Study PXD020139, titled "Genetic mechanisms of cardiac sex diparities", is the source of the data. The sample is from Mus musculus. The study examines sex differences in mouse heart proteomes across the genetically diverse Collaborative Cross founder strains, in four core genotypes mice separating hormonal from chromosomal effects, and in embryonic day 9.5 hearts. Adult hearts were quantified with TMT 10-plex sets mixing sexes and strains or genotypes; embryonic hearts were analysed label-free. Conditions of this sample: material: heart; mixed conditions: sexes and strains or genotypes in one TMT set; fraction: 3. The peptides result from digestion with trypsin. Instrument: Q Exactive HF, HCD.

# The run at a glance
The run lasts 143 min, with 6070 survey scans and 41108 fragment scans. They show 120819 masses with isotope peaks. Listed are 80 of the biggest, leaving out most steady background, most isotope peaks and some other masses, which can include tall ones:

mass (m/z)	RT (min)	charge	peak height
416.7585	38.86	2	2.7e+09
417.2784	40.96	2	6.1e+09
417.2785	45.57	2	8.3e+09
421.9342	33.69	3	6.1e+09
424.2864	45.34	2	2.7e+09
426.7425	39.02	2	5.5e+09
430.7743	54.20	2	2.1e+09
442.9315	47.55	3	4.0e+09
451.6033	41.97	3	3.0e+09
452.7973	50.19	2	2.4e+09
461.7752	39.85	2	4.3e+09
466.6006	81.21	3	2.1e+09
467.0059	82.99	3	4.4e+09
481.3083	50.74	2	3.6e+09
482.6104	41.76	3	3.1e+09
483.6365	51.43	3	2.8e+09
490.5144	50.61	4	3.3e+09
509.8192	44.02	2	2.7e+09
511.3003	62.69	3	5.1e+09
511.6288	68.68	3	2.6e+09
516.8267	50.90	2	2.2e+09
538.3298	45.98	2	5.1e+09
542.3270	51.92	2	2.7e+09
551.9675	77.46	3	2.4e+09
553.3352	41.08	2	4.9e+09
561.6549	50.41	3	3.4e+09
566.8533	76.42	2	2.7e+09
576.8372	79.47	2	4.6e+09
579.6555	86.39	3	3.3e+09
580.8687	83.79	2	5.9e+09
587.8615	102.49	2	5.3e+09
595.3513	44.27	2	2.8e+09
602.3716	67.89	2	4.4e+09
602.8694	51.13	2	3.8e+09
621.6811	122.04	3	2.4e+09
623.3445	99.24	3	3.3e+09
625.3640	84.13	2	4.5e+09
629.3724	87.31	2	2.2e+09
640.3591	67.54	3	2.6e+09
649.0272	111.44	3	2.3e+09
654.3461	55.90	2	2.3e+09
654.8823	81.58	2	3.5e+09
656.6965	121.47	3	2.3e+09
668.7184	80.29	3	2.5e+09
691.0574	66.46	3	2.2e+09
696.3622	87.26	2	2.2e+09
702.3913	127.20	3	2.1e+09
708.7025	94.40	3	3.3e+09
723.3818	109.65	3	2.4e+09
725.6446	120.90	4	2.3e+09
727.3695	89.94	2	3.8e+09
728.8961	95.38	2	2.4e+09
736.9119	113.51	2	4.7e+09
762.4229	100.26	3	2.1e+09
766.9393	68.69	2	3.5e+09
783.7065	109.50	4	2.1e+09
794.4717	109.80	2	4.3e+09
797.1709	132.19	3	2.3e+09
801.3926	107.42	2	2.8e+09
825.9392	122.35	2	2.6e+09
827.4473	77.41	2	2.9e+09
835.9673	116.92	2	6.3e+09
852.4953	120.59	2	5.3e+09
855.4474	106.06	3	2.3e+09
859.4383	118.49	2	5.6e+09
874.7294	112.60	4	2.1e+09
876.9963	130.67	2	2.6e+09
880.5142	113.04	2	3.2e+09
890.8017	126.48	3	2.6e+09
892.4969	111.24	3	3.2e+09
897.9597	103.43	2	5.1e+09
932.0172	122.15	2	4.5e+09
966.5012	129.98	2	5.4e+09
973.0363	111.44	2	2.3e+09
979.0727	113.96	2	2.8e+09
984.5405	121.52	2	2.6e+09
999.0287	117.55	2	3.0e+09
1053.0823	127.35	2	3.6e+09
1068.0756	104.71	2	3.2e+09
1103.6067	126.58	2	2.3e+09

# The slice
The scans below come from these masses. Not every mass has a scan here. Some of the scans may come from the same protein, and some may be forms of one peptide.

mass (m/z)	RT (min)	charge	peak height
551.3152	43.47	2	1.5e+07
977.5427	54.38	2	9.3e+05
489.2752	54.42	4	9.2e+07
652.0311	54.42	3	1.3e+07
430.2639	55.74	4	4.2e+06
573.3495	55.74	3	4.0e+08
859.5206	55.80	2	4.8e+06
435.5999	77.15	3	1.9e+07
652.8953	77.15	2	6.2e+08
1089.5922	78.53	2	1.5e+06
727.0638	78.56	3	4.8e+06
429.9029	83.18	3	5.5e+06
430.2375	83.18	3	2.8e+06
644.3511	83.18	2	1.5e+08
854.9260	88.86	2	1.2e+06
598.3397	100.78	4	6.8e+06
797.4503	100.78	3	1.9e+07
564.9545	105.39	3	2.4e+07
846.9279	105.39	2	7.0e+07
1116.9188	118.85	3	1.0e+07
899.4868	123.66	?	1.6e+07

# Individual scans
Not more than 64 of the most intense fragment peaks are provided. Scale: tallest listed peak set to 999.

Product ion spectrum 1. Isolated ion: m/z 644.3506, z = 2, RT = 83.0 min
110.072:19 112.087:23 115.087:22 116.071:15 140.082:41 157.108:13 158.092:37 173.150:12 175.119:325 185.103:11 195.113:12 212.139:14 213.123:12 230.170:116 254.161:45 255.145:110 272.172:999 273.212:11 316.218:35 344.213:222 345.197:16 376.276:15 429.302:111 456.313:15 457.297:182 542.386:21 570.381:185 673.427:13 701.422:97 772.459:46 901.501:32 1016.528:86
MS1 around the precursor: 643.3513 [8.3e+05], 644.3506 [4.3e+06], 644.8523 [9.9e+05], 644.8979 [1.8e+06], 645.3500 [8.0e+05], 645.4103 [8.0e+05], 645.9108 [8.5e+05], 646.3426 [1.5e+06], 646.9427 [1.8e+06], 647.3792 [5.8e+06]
Candidates, best first:
#1 (tmt)-NILMAEDPR, 0.99
Protein: Titin (Ttn, A2ASS6)
Interpreted peaks: 272.172 y2, 175.119 y1, 344.213 b1, 570.381 b3, 457.297 b2, 230.170 cleaved tag, 429.302 a2, 255.145 y2-NH3, 701.422 b4, 1016.528 b7, 772.459 b5, 254.161 y2-H2O, 158.092 y1-NH3, 316.218 a1, 901.501 b6, 112.087 R-NH3 immonium, 542.386 a3, 157.108 y1-H2O, 673.427 a4

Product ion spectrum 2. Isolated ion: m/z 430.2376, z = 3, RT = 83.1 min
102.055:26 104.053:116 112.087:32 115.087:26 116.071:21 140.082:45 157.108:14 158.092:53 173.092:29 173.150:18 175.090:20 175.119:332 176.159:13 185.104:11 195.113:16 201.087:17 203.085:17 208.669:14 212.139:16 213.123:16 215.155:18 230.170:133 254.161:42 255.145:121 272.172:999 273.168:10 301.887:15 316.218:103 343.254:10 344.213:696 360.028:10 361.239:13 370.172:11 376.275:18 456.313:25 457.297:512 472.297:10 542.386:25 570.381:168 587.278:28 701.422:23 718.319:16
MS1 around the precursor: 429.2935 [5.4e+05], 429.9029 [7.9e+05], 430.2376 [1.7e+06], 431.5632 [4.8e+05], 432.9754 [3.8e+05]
Candidates, best first:
#1 (tmt)-NILMAEDPR with an M+1 precursor, 0.99
Protein: Titin (Ttn, A2ASS6)
Interpreted peaks: 272.172 y2, 344.213 b1, 457.297 b2, 175.119 y1, 570.381 b3, 230.170 cleaved tag, 255.145 y2-NH3, 104.053 M immonium, 316.218 a1, 158.092 y1-NH3, 254.161 y2-H2O, 112.087 R-NH3 immonium, 173.092 internal-AE-CO, 587.278 y5, 102.055 E immonium, 542.386 a3, 701.422 b4, 175.090 internal-MA-CO, 201.087 internal-AE, 203.085 internal-MA, 718.319 y6, 157.108 y1-H2O, 370.172 y3-NH3

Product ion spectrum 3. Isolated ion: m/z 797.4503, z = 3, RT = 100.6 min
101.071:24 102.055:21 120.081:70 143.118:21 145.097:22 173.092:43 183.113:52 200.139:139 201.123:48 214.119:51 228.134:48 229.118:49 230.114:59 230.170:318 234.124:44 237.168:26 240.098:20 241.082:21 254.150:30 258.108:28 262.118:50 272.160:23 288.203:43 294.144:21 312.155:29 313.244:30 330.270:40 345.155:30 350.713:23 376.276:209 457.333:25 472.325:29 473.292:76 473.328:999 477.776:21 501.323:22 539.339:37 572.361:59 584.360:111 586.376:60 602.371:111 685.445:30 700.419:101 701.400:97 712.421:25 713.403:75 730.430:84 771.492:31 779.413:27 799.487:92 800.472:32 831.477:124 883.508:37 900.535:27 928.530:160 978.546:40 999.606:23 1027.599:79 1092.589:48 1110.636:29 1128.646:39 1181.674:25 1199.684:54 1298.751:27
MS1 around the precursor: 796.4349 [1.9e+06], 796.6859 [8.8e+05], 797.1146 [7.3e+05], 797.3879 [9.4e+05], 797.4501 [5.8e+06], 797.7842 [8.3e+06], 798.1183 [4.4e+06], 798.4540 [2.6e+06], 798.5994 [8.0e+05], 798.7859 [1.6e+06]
Candidates, best first:
#1 NIDK(tmt)VEVTAVNFTQEPK(tmt), 0.99
Protein: Titin (Ttn, A2ASS6)
Interpreted peaks: 473.328 y2, 230.170 cleaved tag, 376.276 y1, 928.530 b6, 200.139 a2, 831.477 y5, 584.360 y3-H2O, 602.371 y3, 700.419 b4, 701.400 internal-DK(tmt)VE, 799.487 b5, 730.430 y4, 1027.599 b7, 473.292 internal-DK(tmt), 713.403 y4-NH3, 120.081 F immonium, 586.376 internal-IDK(tmt), 572.361 internal-DK(tmt)V, 230.114 internal-TQ, 1199.684 b9, 183.113 internal-VT-H2O, 214.119 internal-VN, 262.118 internal-NF, 229.118 internal-ID, 228.134 b2, 1092.589 y7, 201.123 internal-VT, 234.124 internal-NF-CO, 173.092 internal-TA, 978.546 y6, 1128.646 b8, 771.492 a5, 685.445 internal-IDK(tmt)V, 254.150 internal-VTA-H2O, 1110.636 b8-H2O, 258.108 internal-QE, 900.535 a6, 1298.751 b10, 237.168 y2²⁺, 1181.674 b9-H2O, 457.333 internal-K(tmt)V, 712.421 y4-H2O, 101.071 Q immonium, 350.713 b4²⁺, 999.606 a7, 272.160 internal-VTA, 145.097 internal-TA-CO, 102.055 E immonium, 240.098 internal-QE-H2O

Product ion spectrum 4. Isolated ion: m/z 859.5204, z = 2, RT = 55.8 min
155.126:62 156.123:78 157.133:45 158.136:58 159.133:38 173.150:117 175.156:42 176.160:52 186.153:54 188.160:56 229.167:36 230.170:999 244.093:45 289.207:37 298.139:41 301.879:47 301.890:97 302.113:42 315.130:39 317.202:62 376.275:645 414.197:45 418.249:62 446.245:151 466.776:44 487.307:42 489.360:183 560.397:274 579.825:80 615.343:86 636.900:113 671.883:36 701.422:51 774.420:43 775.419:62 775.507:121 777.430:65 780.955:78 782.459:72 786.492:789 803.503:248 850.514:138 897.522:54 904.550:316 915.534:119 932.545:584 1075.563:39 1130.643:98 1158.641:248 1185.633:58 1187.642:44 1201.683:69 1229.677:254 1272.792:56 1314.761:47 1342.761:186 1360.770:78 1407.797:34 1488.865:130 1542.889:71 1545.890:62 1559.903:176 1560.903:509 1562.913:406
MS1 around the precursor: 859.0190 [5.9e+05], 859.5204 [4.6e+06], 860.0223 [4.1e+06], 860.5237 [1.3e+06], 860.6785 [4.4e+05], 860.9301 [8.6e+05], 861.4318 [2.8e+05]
Candidates, best first:
#1 (tmt)-SEK(tmt)EPEAIK(tmt), 0.99
Protein: Titin (Ttn, A2ASS6)
Interpreted peaks: 230.170 cleaved tag, 786.492 y5, 376.275 y1, 932.545 b4, 904.550 a4, 560.397 y3, 1229.677 b7, 803.503 b3, 1158.641 b6, 1342.761 b8, 489.360 y2, 446.245 b2, 850.514 precursor-H2O²⁺, 775.507 a3, 915.534 y6, 636.900 y7²⁺, 1130.643 a6, 615.343 b7²⁺, 579.825 b6²⁺, 1201.683 a7, 317.202 b1, 418.249 a2, 1272.792 y7, 897.522 y6-H2O, 701.422 y8²⁺, 1314.761 a8, 466.776 b4²⁺, 487.307 internal-EK(tmt), 298.139 internal-PEA, 289.207 a1, 671.883 b8²⁺

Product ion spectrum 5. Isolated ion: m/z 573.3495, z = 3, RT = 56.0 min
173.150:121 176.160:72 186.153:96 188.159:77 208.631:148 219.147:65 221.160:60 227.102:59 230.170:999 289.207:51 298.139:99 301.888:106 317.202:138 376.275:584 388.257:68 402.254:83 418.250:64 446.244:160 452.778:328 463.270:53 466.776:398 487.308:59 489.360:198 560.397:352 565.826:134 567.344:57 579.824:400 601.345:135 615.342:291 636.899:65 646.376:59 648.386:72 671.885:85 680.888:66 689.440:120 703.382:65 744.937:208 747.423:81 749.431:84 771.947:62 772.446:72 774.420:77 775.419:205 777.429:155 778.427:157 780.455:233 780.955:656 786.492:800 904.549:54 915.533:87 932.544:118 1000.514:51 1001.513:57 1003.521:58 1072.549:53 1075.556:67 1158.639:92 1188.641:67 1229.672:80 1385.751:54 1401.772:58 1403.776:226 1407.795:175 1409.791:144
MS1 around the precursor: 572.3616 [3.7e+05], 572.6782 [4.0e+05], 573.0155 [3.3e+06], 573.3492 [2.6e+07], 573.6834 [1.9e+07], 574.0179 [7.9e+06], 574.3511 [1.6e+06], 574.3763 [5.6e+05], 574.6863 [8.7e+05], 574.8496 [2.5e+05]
The same neutral mass as scan 4, in a different charge state and at about the same time. Shared peaks include scan 4's b7²⁺, b8²⁺, y1, y2, y3, y5, y6 and y7²⁺.
Candidates, best first:
#1 (tmt)-SEK(tmt)EPEAIK(tmt), 0.99
Protein: Titin (Ttn, A2ASS6)
Interpreted peaks: 230.170 cleaved tag, 786.492 y5, 376.275 y1, 579.824 b6²⁺, 466.776 b4²⁺, 560.397 y3, 615.342 b7²⁺, 489.360 y2, 446.244 b2, 317.202 b1, 689.440 y4, 932.544 b4, 298.139 internal-PEA, 1158.639 b6, 915.533 y6, 671.885 b8²⁺, 402.254 b3²⁺, 1229.672 b7, 636.899 y7²⁺, 418.250 a2, 227.102 internal-EP, 487.308 internal-EK(tmt), 567.344 precursor-H2O³⁺, 904.549 a4, 289.207 a1

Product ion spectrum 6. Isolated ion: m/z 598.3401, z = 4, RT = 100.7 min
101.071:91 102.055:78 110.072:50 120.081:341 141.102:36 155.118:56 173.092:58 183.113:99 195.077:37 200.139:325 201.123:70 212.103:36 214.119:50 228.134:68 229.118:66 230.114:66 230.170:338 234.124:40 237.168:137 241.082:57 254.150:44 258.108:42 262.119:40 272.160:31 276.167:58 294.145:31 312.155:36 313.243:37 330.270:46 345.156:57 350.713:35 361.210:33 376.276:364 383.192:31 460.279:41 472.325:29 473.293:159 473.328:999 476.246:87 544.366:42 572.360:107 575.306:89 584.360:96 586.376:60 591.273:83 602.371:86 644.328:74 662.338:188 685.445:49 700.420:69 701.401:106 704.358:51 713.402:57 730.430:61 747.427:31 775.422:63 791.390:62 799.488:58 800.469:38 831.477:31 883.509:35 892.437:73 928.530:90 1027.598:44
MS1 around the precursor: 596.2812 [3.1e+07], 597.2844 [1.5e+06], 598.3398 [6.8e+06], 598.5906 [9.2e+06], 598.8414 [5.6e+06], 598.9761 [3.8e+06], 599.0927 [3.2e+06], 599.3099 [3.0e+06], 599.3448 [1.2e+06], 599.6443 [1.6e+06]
The same neutral mass as scan 3, at another charge and at about the same time. The peaks in common include that scan's b6, b7, y1, y2, y2²⁺, y3, y4 and y5.
Candidates, best first:
#1 NIDK(tmt)VEVTAVNFTQEPK(tmt), 0.99
Protein: Titin (Ttn, A2ASS6)
Interpreted peaks: 473.328 y2, 376.276 y1, 120.081 F immonium, 230.170 cleaved tag, 200.139 a2, 473.293 internal-DK(tmt), 237.168 y2²⁺, 572.360 internal-DK(tmt)V, 701.401 internal-DK(tmt)VE, 183.113 internal-VT-H2O, 584.360 y3-H2O, 101.071 Q immonium, 928.530 b6, 602.371 y3, 102.055 E immonium, 201.123 internal-VT, 700.420 b4, 228.134 b2, 230.114 internal-TQ, 229.118 internal-ID, 730.430 y4, 586.376 internal-IDK(tmt), 799.488 b5, 173.092 internal-TA, 713.402 y4-NH3, 214.119 internal-VN, 685.445 internal-IDK(tmt)V, 1027.598 b7, 254.150 internal-VTA-H2O, 258.108 internal-QE, 262.119 internal-NF, 234.124 internal-NF-CO, 212.103 internal-TQ-H2O, 350.713 b4²⁺, 831.477 y5, 272.160 internal-VTA

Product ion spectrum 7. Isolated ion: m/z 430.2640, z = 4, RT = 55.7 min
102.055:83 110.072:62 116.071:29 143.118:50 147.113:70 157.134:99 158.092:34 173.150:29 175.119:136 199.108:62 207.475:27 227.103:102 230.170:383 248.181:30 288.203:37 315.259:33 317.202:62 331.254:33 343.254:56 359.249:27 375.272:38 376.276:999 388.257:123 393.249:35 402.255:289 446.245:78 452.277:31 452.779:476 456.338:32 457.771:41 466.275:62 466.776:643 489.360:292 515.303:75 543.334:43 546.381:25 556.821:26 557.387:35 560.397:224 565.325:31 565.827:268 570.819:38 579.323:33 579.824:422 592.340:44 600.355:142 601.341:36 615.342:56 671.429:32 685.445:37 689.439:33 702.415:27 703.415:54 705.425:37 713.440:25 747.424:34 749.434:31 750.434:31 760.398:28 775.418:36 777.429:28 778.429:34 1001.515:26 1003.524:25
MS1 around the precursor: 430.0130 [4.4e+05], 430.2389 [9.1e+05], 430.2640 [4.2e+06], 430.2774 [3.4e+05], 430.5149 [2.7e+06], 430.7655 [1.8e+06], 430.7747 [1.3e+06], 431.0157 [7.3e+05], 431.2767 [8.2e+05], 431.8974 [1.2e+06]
Same neutral mass as scan 5, at another charge and at about the same time. Recurring here: scan 5's b3²⁺, b4²⁺, b6²⁺, b7²⁺, y1, y2, y3 and y4.
Candidates, best first:
#1 (tmt)-SEK(tmt)EPEAIK(tmt), 0.99
Protein: Titin (Ttn, A2ASS6)
Interpreted peaks: 376.276 y1, 466.776 b4²⁺, 579.824 b6²⁺, 230.170 cleaved tag, 489.360 y2, 402.255 b3²⁺, 560.397 y3, 227.103 internal-EP, 102.055 E immonium, 446.245 b2, 515.303 b5²⁺, 199.108 internal-EP-CO, 317.202 b1, 615.342 b7²⁺, 457.771 b4-H2O²⁺, 570.819 b6-H2O²⁺, 393.249 b3-H2O²⁺, 689.439 y4, 671.429 y4-H2O, 359.249 y1-NH3

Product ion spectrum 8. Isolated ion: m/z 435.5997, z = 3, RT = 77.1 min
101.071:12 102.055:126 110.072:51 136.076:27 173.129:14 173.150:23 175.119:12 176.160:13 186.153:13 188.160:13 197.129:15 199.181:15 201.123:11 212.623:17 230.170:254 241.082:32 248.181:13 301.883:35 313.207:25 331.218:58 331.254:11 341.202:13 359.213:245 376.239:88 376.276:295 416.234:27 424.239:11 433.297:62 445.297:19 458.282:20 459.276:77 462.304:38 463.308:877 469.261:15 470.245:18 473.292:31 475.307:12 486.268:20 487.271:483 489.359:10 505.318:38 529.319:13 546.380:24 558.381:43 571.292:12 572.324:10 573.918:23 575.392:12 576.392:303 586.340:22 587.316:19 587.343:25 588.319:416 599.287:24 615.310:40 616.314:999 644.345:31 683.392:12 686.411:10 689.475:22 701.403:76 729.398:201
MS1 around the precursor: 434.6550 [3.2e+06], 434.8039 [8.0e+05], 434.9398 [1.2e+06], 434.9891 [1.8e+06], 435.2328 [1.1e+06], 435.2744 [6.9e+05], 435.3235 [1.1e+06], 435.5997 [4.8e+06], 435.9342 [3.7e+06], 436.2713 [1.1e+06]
Candidates, best first:
#1 (tmt)-EQELLSK(tmt), 0.99
Protein: Titin (Ttn, A2ASS6)
Interpreted peaks: 616.314 b3, 463.308 y2, 487.271 b2, 588.319 a3, 576.392 y3, 376.276 y1, 230.170 cleaved tag, 359.213 b1, 729.398 b4, 102.055 E immonium, 459.276 a2, 701.403 a4, 331.218 a1, 558.381 y3-H2O, 599.287 b3-NH3, 689.475 y4, 445.297 y2-H2O, 470.245 b2-NH3, 469.261 b2-H2O, 173.129 internal-LS-CO, 101.071 Q immonium, 201.123 internal-LS

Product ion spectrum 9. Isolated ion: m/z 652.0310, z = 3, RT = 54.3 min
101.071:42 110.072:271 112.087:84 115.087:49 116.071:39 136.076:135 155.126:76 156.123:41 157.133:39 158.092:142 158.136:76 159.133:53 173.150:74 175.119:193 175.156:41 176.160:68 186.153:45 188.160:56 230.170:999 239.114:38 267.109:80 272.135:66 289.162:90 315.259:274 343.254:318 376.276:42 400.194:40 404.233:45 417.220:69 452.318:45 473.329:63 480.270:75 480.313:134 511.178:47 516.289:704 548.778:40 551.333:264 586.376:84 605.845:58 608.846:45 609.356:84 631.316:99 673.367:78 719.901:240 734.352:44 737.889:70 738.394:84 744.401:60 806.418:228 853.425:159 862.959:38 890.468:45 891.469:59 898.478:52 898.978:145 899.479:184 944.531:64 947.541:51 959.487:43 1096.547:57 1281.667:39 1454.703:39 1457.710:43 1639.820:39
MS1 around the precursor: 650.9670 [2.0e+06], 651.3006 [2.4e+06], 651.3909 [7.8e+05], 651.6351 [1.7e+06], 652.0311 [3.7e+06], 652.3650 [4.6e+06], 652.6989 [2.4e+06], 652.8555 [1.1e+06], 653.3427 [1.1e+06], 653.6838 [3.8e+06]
Candidates, best first:
#1 (tmt)-IHEEDK(tmt)IDVQGGR, 0.99
Protein: Titin (Ttn, A2ASS6)
Interpreted peaks: 230.170 cleaved tag, 516.289 y5, 343.254 b1, 315.259 a1, 110.072 H immonium, 551.333 y8²⁺, 719.901 b8²⁺, 806.418 y12²⁺, 175.119 y1, 853.425 b5, 158.092 y1-NH3, 480.313 b2, 631.316 y6, 289.162 y3, 738.394 b4, 112.087 R-NH3 immonium, 609.356 b3, 586.376 internal-DK(tmt)I, 267.109 internal-HE, 673.367 y10²⁺, 737.889 y11²⁺, 417.220 y4, 272.135 y3-NH3, 744.401 y7, 605.845 b6²⁺, 511.178 internal-HEED, 608.846 y9²⁺, 452.318 a2, 101.071 Q immonium, 400.194 y4-NH3, 239.114 internal-HE-CO

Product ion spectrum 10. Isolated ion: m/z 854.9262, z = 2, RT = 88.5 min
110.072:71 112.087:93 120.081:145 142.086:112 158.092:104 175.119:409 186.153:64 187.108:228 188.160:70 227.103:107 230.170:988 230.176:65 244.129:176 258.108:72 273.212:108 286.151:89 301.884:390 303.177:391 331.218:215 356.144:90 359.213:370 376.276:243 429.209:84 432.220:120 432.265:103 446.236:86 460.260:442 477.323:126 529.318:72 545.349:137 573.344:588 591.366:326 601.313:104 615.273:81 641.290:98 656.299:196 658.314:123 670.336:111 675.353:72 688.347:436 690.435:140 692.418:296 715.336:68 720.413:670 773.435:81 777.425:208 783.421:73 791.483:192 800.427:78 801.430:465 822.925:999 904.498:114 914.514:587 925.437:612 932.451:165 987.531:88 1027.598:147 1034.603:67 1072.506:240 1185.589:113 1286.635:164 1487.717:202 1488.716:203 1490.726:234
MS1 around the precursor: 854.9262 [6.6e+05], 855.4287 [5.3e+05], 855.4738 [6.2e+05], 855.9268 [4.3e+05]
Candidates, best first:
#1 (tmt)-ETLFPSM(ox)PEEQR, 0.99
Protein: Titin (Ttn, A2ASS6)
Interpreted peaks: 822.925 precursor-CH4SO²⁺, 230.170 cleaved tag, 720.413 b4, 925.437 y8-CH4SO, 573.344 b3, 460.260 b2, 175.119 y1, 303.177 y2, 359.213 b1, 692.418 a4, 1072.506 y9-CH4SO, 331.218 a1, 1286.635 y11-CH4SO, 120.081 F immonium, 545.349 a3, 658.314 y5, 432.220 y3, 904.498 b6, 1185.589 y10-CH4SO, 158.092 y1-NH3, 432.265 a2, 641.290 y5-NH3, 112.087 R-NH3 immonium, 356.144 internal-PEE, 286.151 y2-NH3, 987.531 b7-CH4SO

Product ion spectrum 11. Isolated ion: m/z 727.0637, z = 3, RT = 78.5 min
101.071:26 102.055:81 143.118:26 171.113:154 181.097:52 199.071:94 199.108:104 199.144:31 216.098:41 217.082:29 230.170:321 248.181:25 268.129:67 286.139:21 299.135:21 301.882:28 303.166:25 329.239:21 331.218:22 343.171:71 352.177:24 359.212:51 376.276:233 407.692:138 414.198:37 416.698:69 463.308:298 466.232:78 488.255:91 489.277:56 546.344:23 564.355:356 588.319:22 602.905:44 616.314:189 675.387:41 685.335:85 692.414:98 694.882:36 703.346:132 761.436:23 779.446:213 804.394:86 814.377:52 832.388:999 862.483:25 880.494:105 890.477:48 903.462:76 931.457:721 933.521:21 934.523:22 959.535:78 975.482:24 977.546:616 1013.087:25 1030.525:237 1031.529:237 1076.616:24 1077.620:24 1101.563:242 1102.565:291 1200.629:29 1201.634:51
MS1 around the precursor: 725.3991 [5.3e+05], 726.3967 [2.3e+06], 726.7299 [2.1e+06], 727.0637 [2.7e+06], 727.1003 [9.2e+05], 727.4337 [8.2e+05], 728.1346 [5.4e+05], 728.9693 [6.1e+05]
Candidates, best first:
#1 (tmt)-EEQSEVVAVPTSQTSK(tmt) with an M+2 precursor, 0.99
Protein: Titin (Ttn, A2ASS6)
Interpreted peaks: 832.388 b5, 931.457 b6, 977.546 y7, 564.355 y3, 230.170 cleaved tag, 463.308 y2, 1102.565 b8 M+1, 1101.563 b8, 1030.525 b7, 1031.529 b7 M+1, 376.276 y1, 779.446 y5, 616.314 b3, 171.113 internal-VA, 703.346 b4, 880.494 y6, 199.108 internal-PT, 692.414 y4, 199.071 internal-SE-H2O, 488.255 b2, 804.394 a5, 685.335 b4-H2O, 102.055 E immonium, 959.535 y7-H2O, 903.462 a6, 268.129 internal-PTS-H2O, 489.277 y7²⁺, 814.377 b5-H2O, 181.097 internal-PT-H2O, 359.212 b1, 1201.634 b9 M+1, 675.387 y4-NH3, 216.098 internal-QS, 414.198 internal-PTSQ, 199.144 internal-VV, 217.082 internal-SE, 1200.629 b9, 101.071 Q immonium, 143.118 internal-VA-CO, 862.483 y6-H2O, 1077.620 y8 M+1, 1076.616 y8, 546.344 y3-H2O, 761.436 y5-H2O, 331.218 a1, 588.319 a3, 286.139 internal-PTS

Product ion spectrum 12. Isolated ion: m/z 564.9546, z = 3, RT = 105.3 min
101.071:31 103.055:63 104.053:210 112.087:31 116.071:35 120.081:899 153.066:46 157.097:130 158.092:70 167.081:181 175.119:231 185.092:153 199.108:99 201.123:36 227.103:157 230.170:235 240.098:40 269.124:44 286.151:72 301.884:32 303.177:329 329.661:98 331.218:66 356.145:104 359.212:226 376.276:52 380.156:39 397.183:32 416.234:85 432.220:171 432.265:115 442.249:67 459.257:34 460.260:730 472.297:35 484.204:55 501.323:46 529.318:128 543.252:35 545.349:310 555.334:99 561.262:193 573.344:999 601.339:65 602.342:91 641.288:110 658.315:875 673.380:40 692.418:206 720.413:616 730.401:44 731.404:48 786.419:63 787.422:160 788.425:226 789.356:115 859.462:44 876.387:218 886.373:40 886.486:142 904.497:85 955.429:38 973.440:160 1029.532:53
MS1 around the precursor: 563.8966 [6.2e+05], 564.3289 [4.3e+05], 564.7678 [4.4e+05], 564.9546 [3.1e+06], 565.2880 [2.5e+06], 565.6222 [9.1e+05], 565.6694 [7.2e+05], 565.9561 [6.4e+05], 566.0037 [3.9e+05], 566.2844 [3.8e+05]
Compared with scan 10, this peptide measures about 16.00 Da lighter. Shared peaks include that scan's b2, b3, b4, b6, y1, y2, y3 and y5.
Candidates, best first:
#1 (tmt)-ETLFPSMPEEQR, 0.99
Protein: Titin (Ttn, A2ASS6)
Interpreted peaks: 573.344 b3, 120.081 F immonium, 658.315 y5, 460.260 b2, 720.413 b4, 303.177 y2, 545.349 a3, 230.170 cleaved tag, 175.119 y1, 359.212 b1, 876.387 y7, 104.053 M immonium, 692.418 a4, 561.262 y4, 167.081 internal-PS-H2O, 432.220 y3, 973.440 y8, 227.103 internal-PE, 185.092 internal-PS, 886.486 b6-H2O, 157.097 internal-PS-CO, 789.356 y6, 432.265 a2, 641.288 y5-NH3, 356.145 internal-PEE, 555.334 b3-H2O, 199.108 internal-PE-CO, 329.661 y5²⁺, 904.497 b6, 286.151 y2-NH3, 158.092 y1-NH3, 442.249 b2-H2O, 331.218 a1, 484.204 internal-PEEQ, 955.429 y8-H2O, 543.252 y4-H2O, 459.257 internal-TLFP, 112.087 R-NH3 immonium, 101.071 Q immonium

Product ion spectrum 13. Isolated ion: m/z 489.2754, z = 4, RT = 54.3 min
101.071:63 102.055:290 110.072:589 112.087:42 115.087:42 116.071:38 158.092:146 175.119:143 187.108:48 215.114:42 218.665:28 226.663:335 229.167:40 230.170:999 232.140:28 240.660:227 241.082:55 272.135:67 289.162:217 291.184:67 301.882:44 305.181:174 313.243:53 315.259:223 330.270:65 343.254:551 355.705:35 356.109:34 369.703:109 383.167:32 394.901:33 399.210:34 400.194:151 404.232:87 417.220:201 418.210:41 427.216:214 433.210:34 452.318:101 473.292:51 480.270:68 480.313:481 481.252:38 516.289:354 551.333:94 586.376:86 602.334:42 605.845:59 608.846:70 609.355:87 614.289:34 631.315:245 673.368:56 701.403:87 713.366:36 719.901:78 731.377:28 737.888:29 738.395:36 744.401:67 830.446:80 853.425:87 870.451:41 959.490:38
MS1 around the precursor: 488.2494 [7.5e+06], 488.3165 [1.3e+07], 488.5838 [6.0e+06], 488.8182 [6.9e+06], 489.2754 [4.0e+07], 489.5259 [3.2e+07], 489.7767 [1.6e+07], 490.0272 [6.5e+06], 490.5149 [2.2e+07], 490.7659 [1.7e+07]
The same neutral mass as scan 9, at another charge and at about the same time. Recurring here: scan 9's y4, y5, y6, y7, y8²⁺, y9²⁺, y10²⁺ and y11²⁺.
Candidates, best first:
#1 (tmt)-IHEEDK(tmt)IDVQGGR, 0.99
Protein: Titin (Ttn, A2ASS6)
Interpreted peaks: 230.170 cleaved tag, 110.072 H immonium, 343.254 b1, 480.313 b2, 516.289 y5, 102.055 E immonium, 631.315 y6, 240.660 b2²⁺, 315.259 a1, 289.162 y3, 427.216 b5²⁺, 417.220 y4, 305.181 b3²⁺, 400.194 y4-NH3, 158.092 y1-NH3, 175.119 y1, 369.703 b4²⁺, 452.318 a2, 551.333 y8²⁺, 404.232 b6³⁺, 609.355 b3, 853.425 b5, 701.403 internal-DK(tmt)ID, 586.376 internal-DK(tmt)I, 719.901 b8²⁺, 608.846 y9²⁺, 480.270 b8³⁺, 744.401 y7, 272.135 y3-NH3, 101.071 Q immonium, 605.845 b6²⁺, 673.368 y10²⁺, 473.292 internal-DK(tmt), 602.334 internal-EDK(tmt), 215.114 y2-NH3, 112.087 R-NH3 immonium, 418.210 b5-H2O²⁺, 738.395 b4, 614.289 y6-NH3, 399.210 y4-H2O, 737.888 y11²⁺, 232.140 y2, 731.377 internal-EEDK(tmt)

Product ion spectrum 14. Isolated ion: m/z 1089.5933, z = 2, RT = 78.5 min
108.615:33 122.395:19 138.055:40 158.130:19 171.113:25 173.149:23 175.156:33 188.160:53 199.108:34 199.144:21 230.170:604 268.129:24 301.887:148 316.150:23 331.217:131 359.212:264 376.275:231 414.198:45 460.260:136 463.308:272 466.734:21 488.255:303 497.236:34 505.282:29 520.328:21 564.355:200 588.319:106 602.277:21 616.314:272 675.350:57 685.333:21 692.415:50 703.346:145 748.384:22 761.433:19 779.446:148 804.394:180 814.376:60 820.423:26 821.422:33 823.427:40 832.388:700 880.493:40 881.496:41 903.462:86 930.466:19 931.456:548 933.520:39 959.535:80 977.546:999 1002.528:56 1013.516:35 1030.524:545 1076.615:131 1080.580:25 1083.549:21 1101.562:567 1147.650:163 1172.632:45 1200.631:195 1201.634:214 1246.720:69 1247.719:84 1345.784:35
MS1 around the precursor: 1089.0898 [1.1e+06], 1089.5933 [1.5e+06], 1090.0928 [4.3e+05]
Candidates, best first:
#1 (tmt)-EEQSEVVAVPTSQTSK(tmt) with an M+1 precursor, 0.99
Protein: Titin (Ttn, A2ASS6)
Interpreted peaks: 977.546 y7, 832.388 b5, 230.170 cleaved tag, 1101.562 b8, 931.456 b6, 1030.524 b7, 488.255 b2, 463.308 y2, 616.314 b3, 359.212 b1, 376.275 y1, 1201.634 b9 M+1, 564.355 y3, 1200.631 b9, 804.394 a5, 1147.650 y9, 779.446 y5, 703.346 b4, 460.260 a2, 331.217 a1, 1076.615 y8, 588.319 a3, 903.462 a6, 1247.719 y10 M+1, 959.535 y7-H2O, 1246.720 y10, 814.376 b5-H2O, 675.350 a4, 1002.528 a7, 692.415 y4, 414.198 internal-PTSQ, 1172.632 a9, 881.496 y6 M+1, 880.493 y6, 1345.784 y11, 199.108 internal-PT, 171.113 internal-VA, 1080.580 precursor-NH3²⁺, 316.150 internal-SEV, 1083.549 b8-H2O, 602.277 internal-PTSQTS, 685.333 b4-H2O, 199.144 internal-VV, 761.433 y5-H2O

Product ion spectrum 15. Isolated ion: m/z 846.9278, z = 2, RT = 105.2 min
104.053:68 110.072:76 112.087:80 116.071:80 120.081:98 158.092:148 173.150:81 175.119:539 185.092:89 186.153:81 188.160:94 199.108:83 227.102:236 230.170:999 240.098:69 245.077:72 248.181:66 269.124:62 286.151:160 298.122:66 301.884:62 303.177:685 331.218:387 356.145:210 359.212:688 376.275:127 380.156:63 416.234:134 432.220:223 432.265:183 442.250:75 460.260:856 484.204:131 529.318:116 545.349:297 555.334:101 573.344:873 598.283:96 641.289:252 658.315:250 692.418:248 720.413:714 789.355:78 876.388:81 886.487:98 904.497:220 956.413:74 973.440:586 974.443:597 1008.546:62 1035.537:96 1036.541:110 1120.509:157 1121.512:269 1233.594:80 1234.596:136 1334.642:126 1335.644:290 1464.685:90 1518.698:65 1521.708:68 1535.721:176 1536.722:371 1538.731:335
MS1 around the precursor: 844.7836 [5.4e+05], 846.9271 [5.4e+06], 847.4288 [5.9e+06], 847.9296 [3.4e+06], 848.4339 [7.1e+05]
Same neutral mass as scan 12, in a different charge state and at about the same time. Recurring here: scan 12's b6, y1, y2, y3, y5, y6, y7 and y8.
Candidates, best first:
#1 (tmt)-ETLFPSMPEEQR, 0.99
Protein: Titin (Ttn, A2ASS6)
Interpreted peaks: 230.170 cleaved tag, 573.344 b3, 460.260 b2, 720.413 b4, 359.212 b1, 303.177 y2, 974.443 y8 M+1, 973.440 y8, 175.119 y1, 331.218 a1, 545.349 a3, 641.289 y5-NH3, 658.315 y5, 692.418 a4, 227.102 internal-PE, 432.220 y3, 904.497 b6, 356.145 internal-PEE, 432.265 a2, 286.151 y2-NH3, 1120.509 y9, 158.092 y1-NH3, 484.204 internal-PEEQ, 1334.642 y11, 1036.541 b7 M+1, 555.334 b3-H2O, 120.081 F immonium, 886.487 b6-H2O, 1035.537 b7, 185.092 internal-PS, 199.108 internal-PE-CO, 876.388 y7, 1233.594 y10, 112.087 R-NH3 immonium, 789.355 y6, 442.250 b2-H2O, 956.413 y8-NH3, 104.053 M immonium

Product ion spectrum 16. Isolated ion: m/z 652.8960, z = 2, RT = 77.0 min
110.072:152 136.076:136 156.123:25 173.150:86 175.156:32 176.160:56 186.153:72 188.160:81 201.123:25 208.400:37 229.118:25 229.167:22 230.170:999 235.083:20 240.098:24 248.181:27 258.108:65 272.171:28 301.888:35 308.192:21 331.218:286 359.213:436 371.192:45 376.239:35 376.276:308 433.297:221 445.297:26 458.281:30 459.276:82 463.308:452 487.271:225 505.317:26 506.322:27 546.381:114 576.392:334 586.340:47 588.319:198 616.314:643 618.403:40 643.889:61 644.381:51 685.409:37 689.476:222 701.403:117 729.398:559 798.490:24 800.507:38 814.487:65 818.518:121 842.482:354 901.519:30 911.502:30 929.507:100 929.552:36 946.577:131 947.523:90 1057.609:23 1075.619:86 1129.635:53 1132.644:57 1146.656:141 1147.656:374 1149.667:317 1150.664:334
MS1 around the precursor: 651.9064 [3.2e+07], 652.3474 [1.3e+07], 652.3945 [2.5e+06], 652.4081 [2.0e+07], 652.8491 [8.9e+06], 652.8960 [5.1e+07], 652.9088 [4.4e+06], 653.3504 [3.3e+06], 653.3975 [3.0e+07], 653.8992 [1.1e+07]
Same neutral mass as scan 8, in a different charge state and at about the same time. Recurring here: scan 8's b1, b2, b3, b4, y1, y2, y3 and y4.
Candidates, best first:
#1 (tmt)-EQELLSK(tmt), 0.99
Protein: Titin (Ttn, A2ASS6)
Interpreted peaks: 230.170 cleaved tag, 616.314 b3, 729.398 b4, 463.308 y2, 359.213 b1, 842.482 b5, 576.392 y3, 376.276 y1, 331.218 a1, 487.271 b2, 689.476 y4, 588.319 a3, 946.577 y6, 818.518 y5, 701.403 a4, 929.507 b6, 459.276 a2, 814.487 a5, 258.108 internal-QE, 643.889 precursor-H2O²⁺, 644.381 precursor-NH3²⁺, 371.192 internal-QEL, 800.507 y5-H2O, 929.552 y6-NH3, 911.502 b6-H2O, 901.519 a6, 445.297 y2-H2O, 201.123 internal-LS, 240.098 internal-QE-H2O

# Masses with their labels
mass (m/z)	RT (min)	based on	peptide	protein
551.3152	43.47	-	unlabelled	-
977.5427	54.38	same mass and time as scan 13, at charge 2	(tmt)-IHEEDK(tmt)IDVQGGR	Ttn
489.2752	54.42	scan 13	(tmt)-IHEEDK(tmt)IDVQGGR	Ttn
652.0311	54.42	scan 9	(tmt)-IHEEDK(tmt)IDVQGGR	Ttn
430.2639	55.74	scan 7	(tmt)-SEK(tmt)EPEAIK(tmt)	Ttn
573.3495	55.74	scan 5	(tmt)-SEK(tmt)EPEAIK(tmt)	Ttn
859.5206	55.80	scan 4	(tmt)-SEK(tmt)EPEAIK(tmt)	Ttn
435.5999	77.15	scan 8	(tmt)-EQELLSK(tmt)	Ttn
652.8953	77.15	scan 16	(tmt)-EQELLSK(tmt)	Ttn
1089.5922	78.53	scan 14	(tmt)-EEQSEVVAVPTSQTSK(tmt) with an M+1 precursor	Ttn
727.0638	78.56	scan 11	(tmt)-EEQSEVVAVPTSQTSK(tmt) with an M+2 precursor	Ttn
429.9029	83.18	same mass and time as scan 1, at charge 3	(tmt)-NILMAEDPR	Ttn
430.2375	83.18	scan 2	(tmt)-NILMAEDPR with an M+1 precursor	Ttn
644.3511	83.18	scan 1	(tmt)-NILMAEDPR	Ttn
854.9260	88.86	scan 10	(tmt)-ETLFPSM(ox)PEEQR	Ttn
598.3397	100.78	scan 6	NIDK(tmt)VEVTAVNFTQEPK(tmt)	Ttn
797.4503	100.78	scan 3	NIDK(tmt)VEVTAVNFTQEPK(tmt)	Ttn
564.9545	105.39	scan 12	(tmt)-ETLFPSMPEEQR	Ttn
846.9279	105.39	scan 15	(tmt)-ETLFPSMPEEQR	Ttn
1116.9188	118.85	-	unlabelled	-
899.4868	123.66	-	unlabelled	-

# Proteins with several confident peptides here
- Scans 1, 2, 3, 4, 5, 6, 7, 8, 9, 10, 11, 12, 13, 14, 15 and 16: 7 peptides of Titin (Ttn, A2ASS6). These scans cover residues 4007-4031, 4038-4056, 4085-4101 and 4150-4171 of its 35213 residues.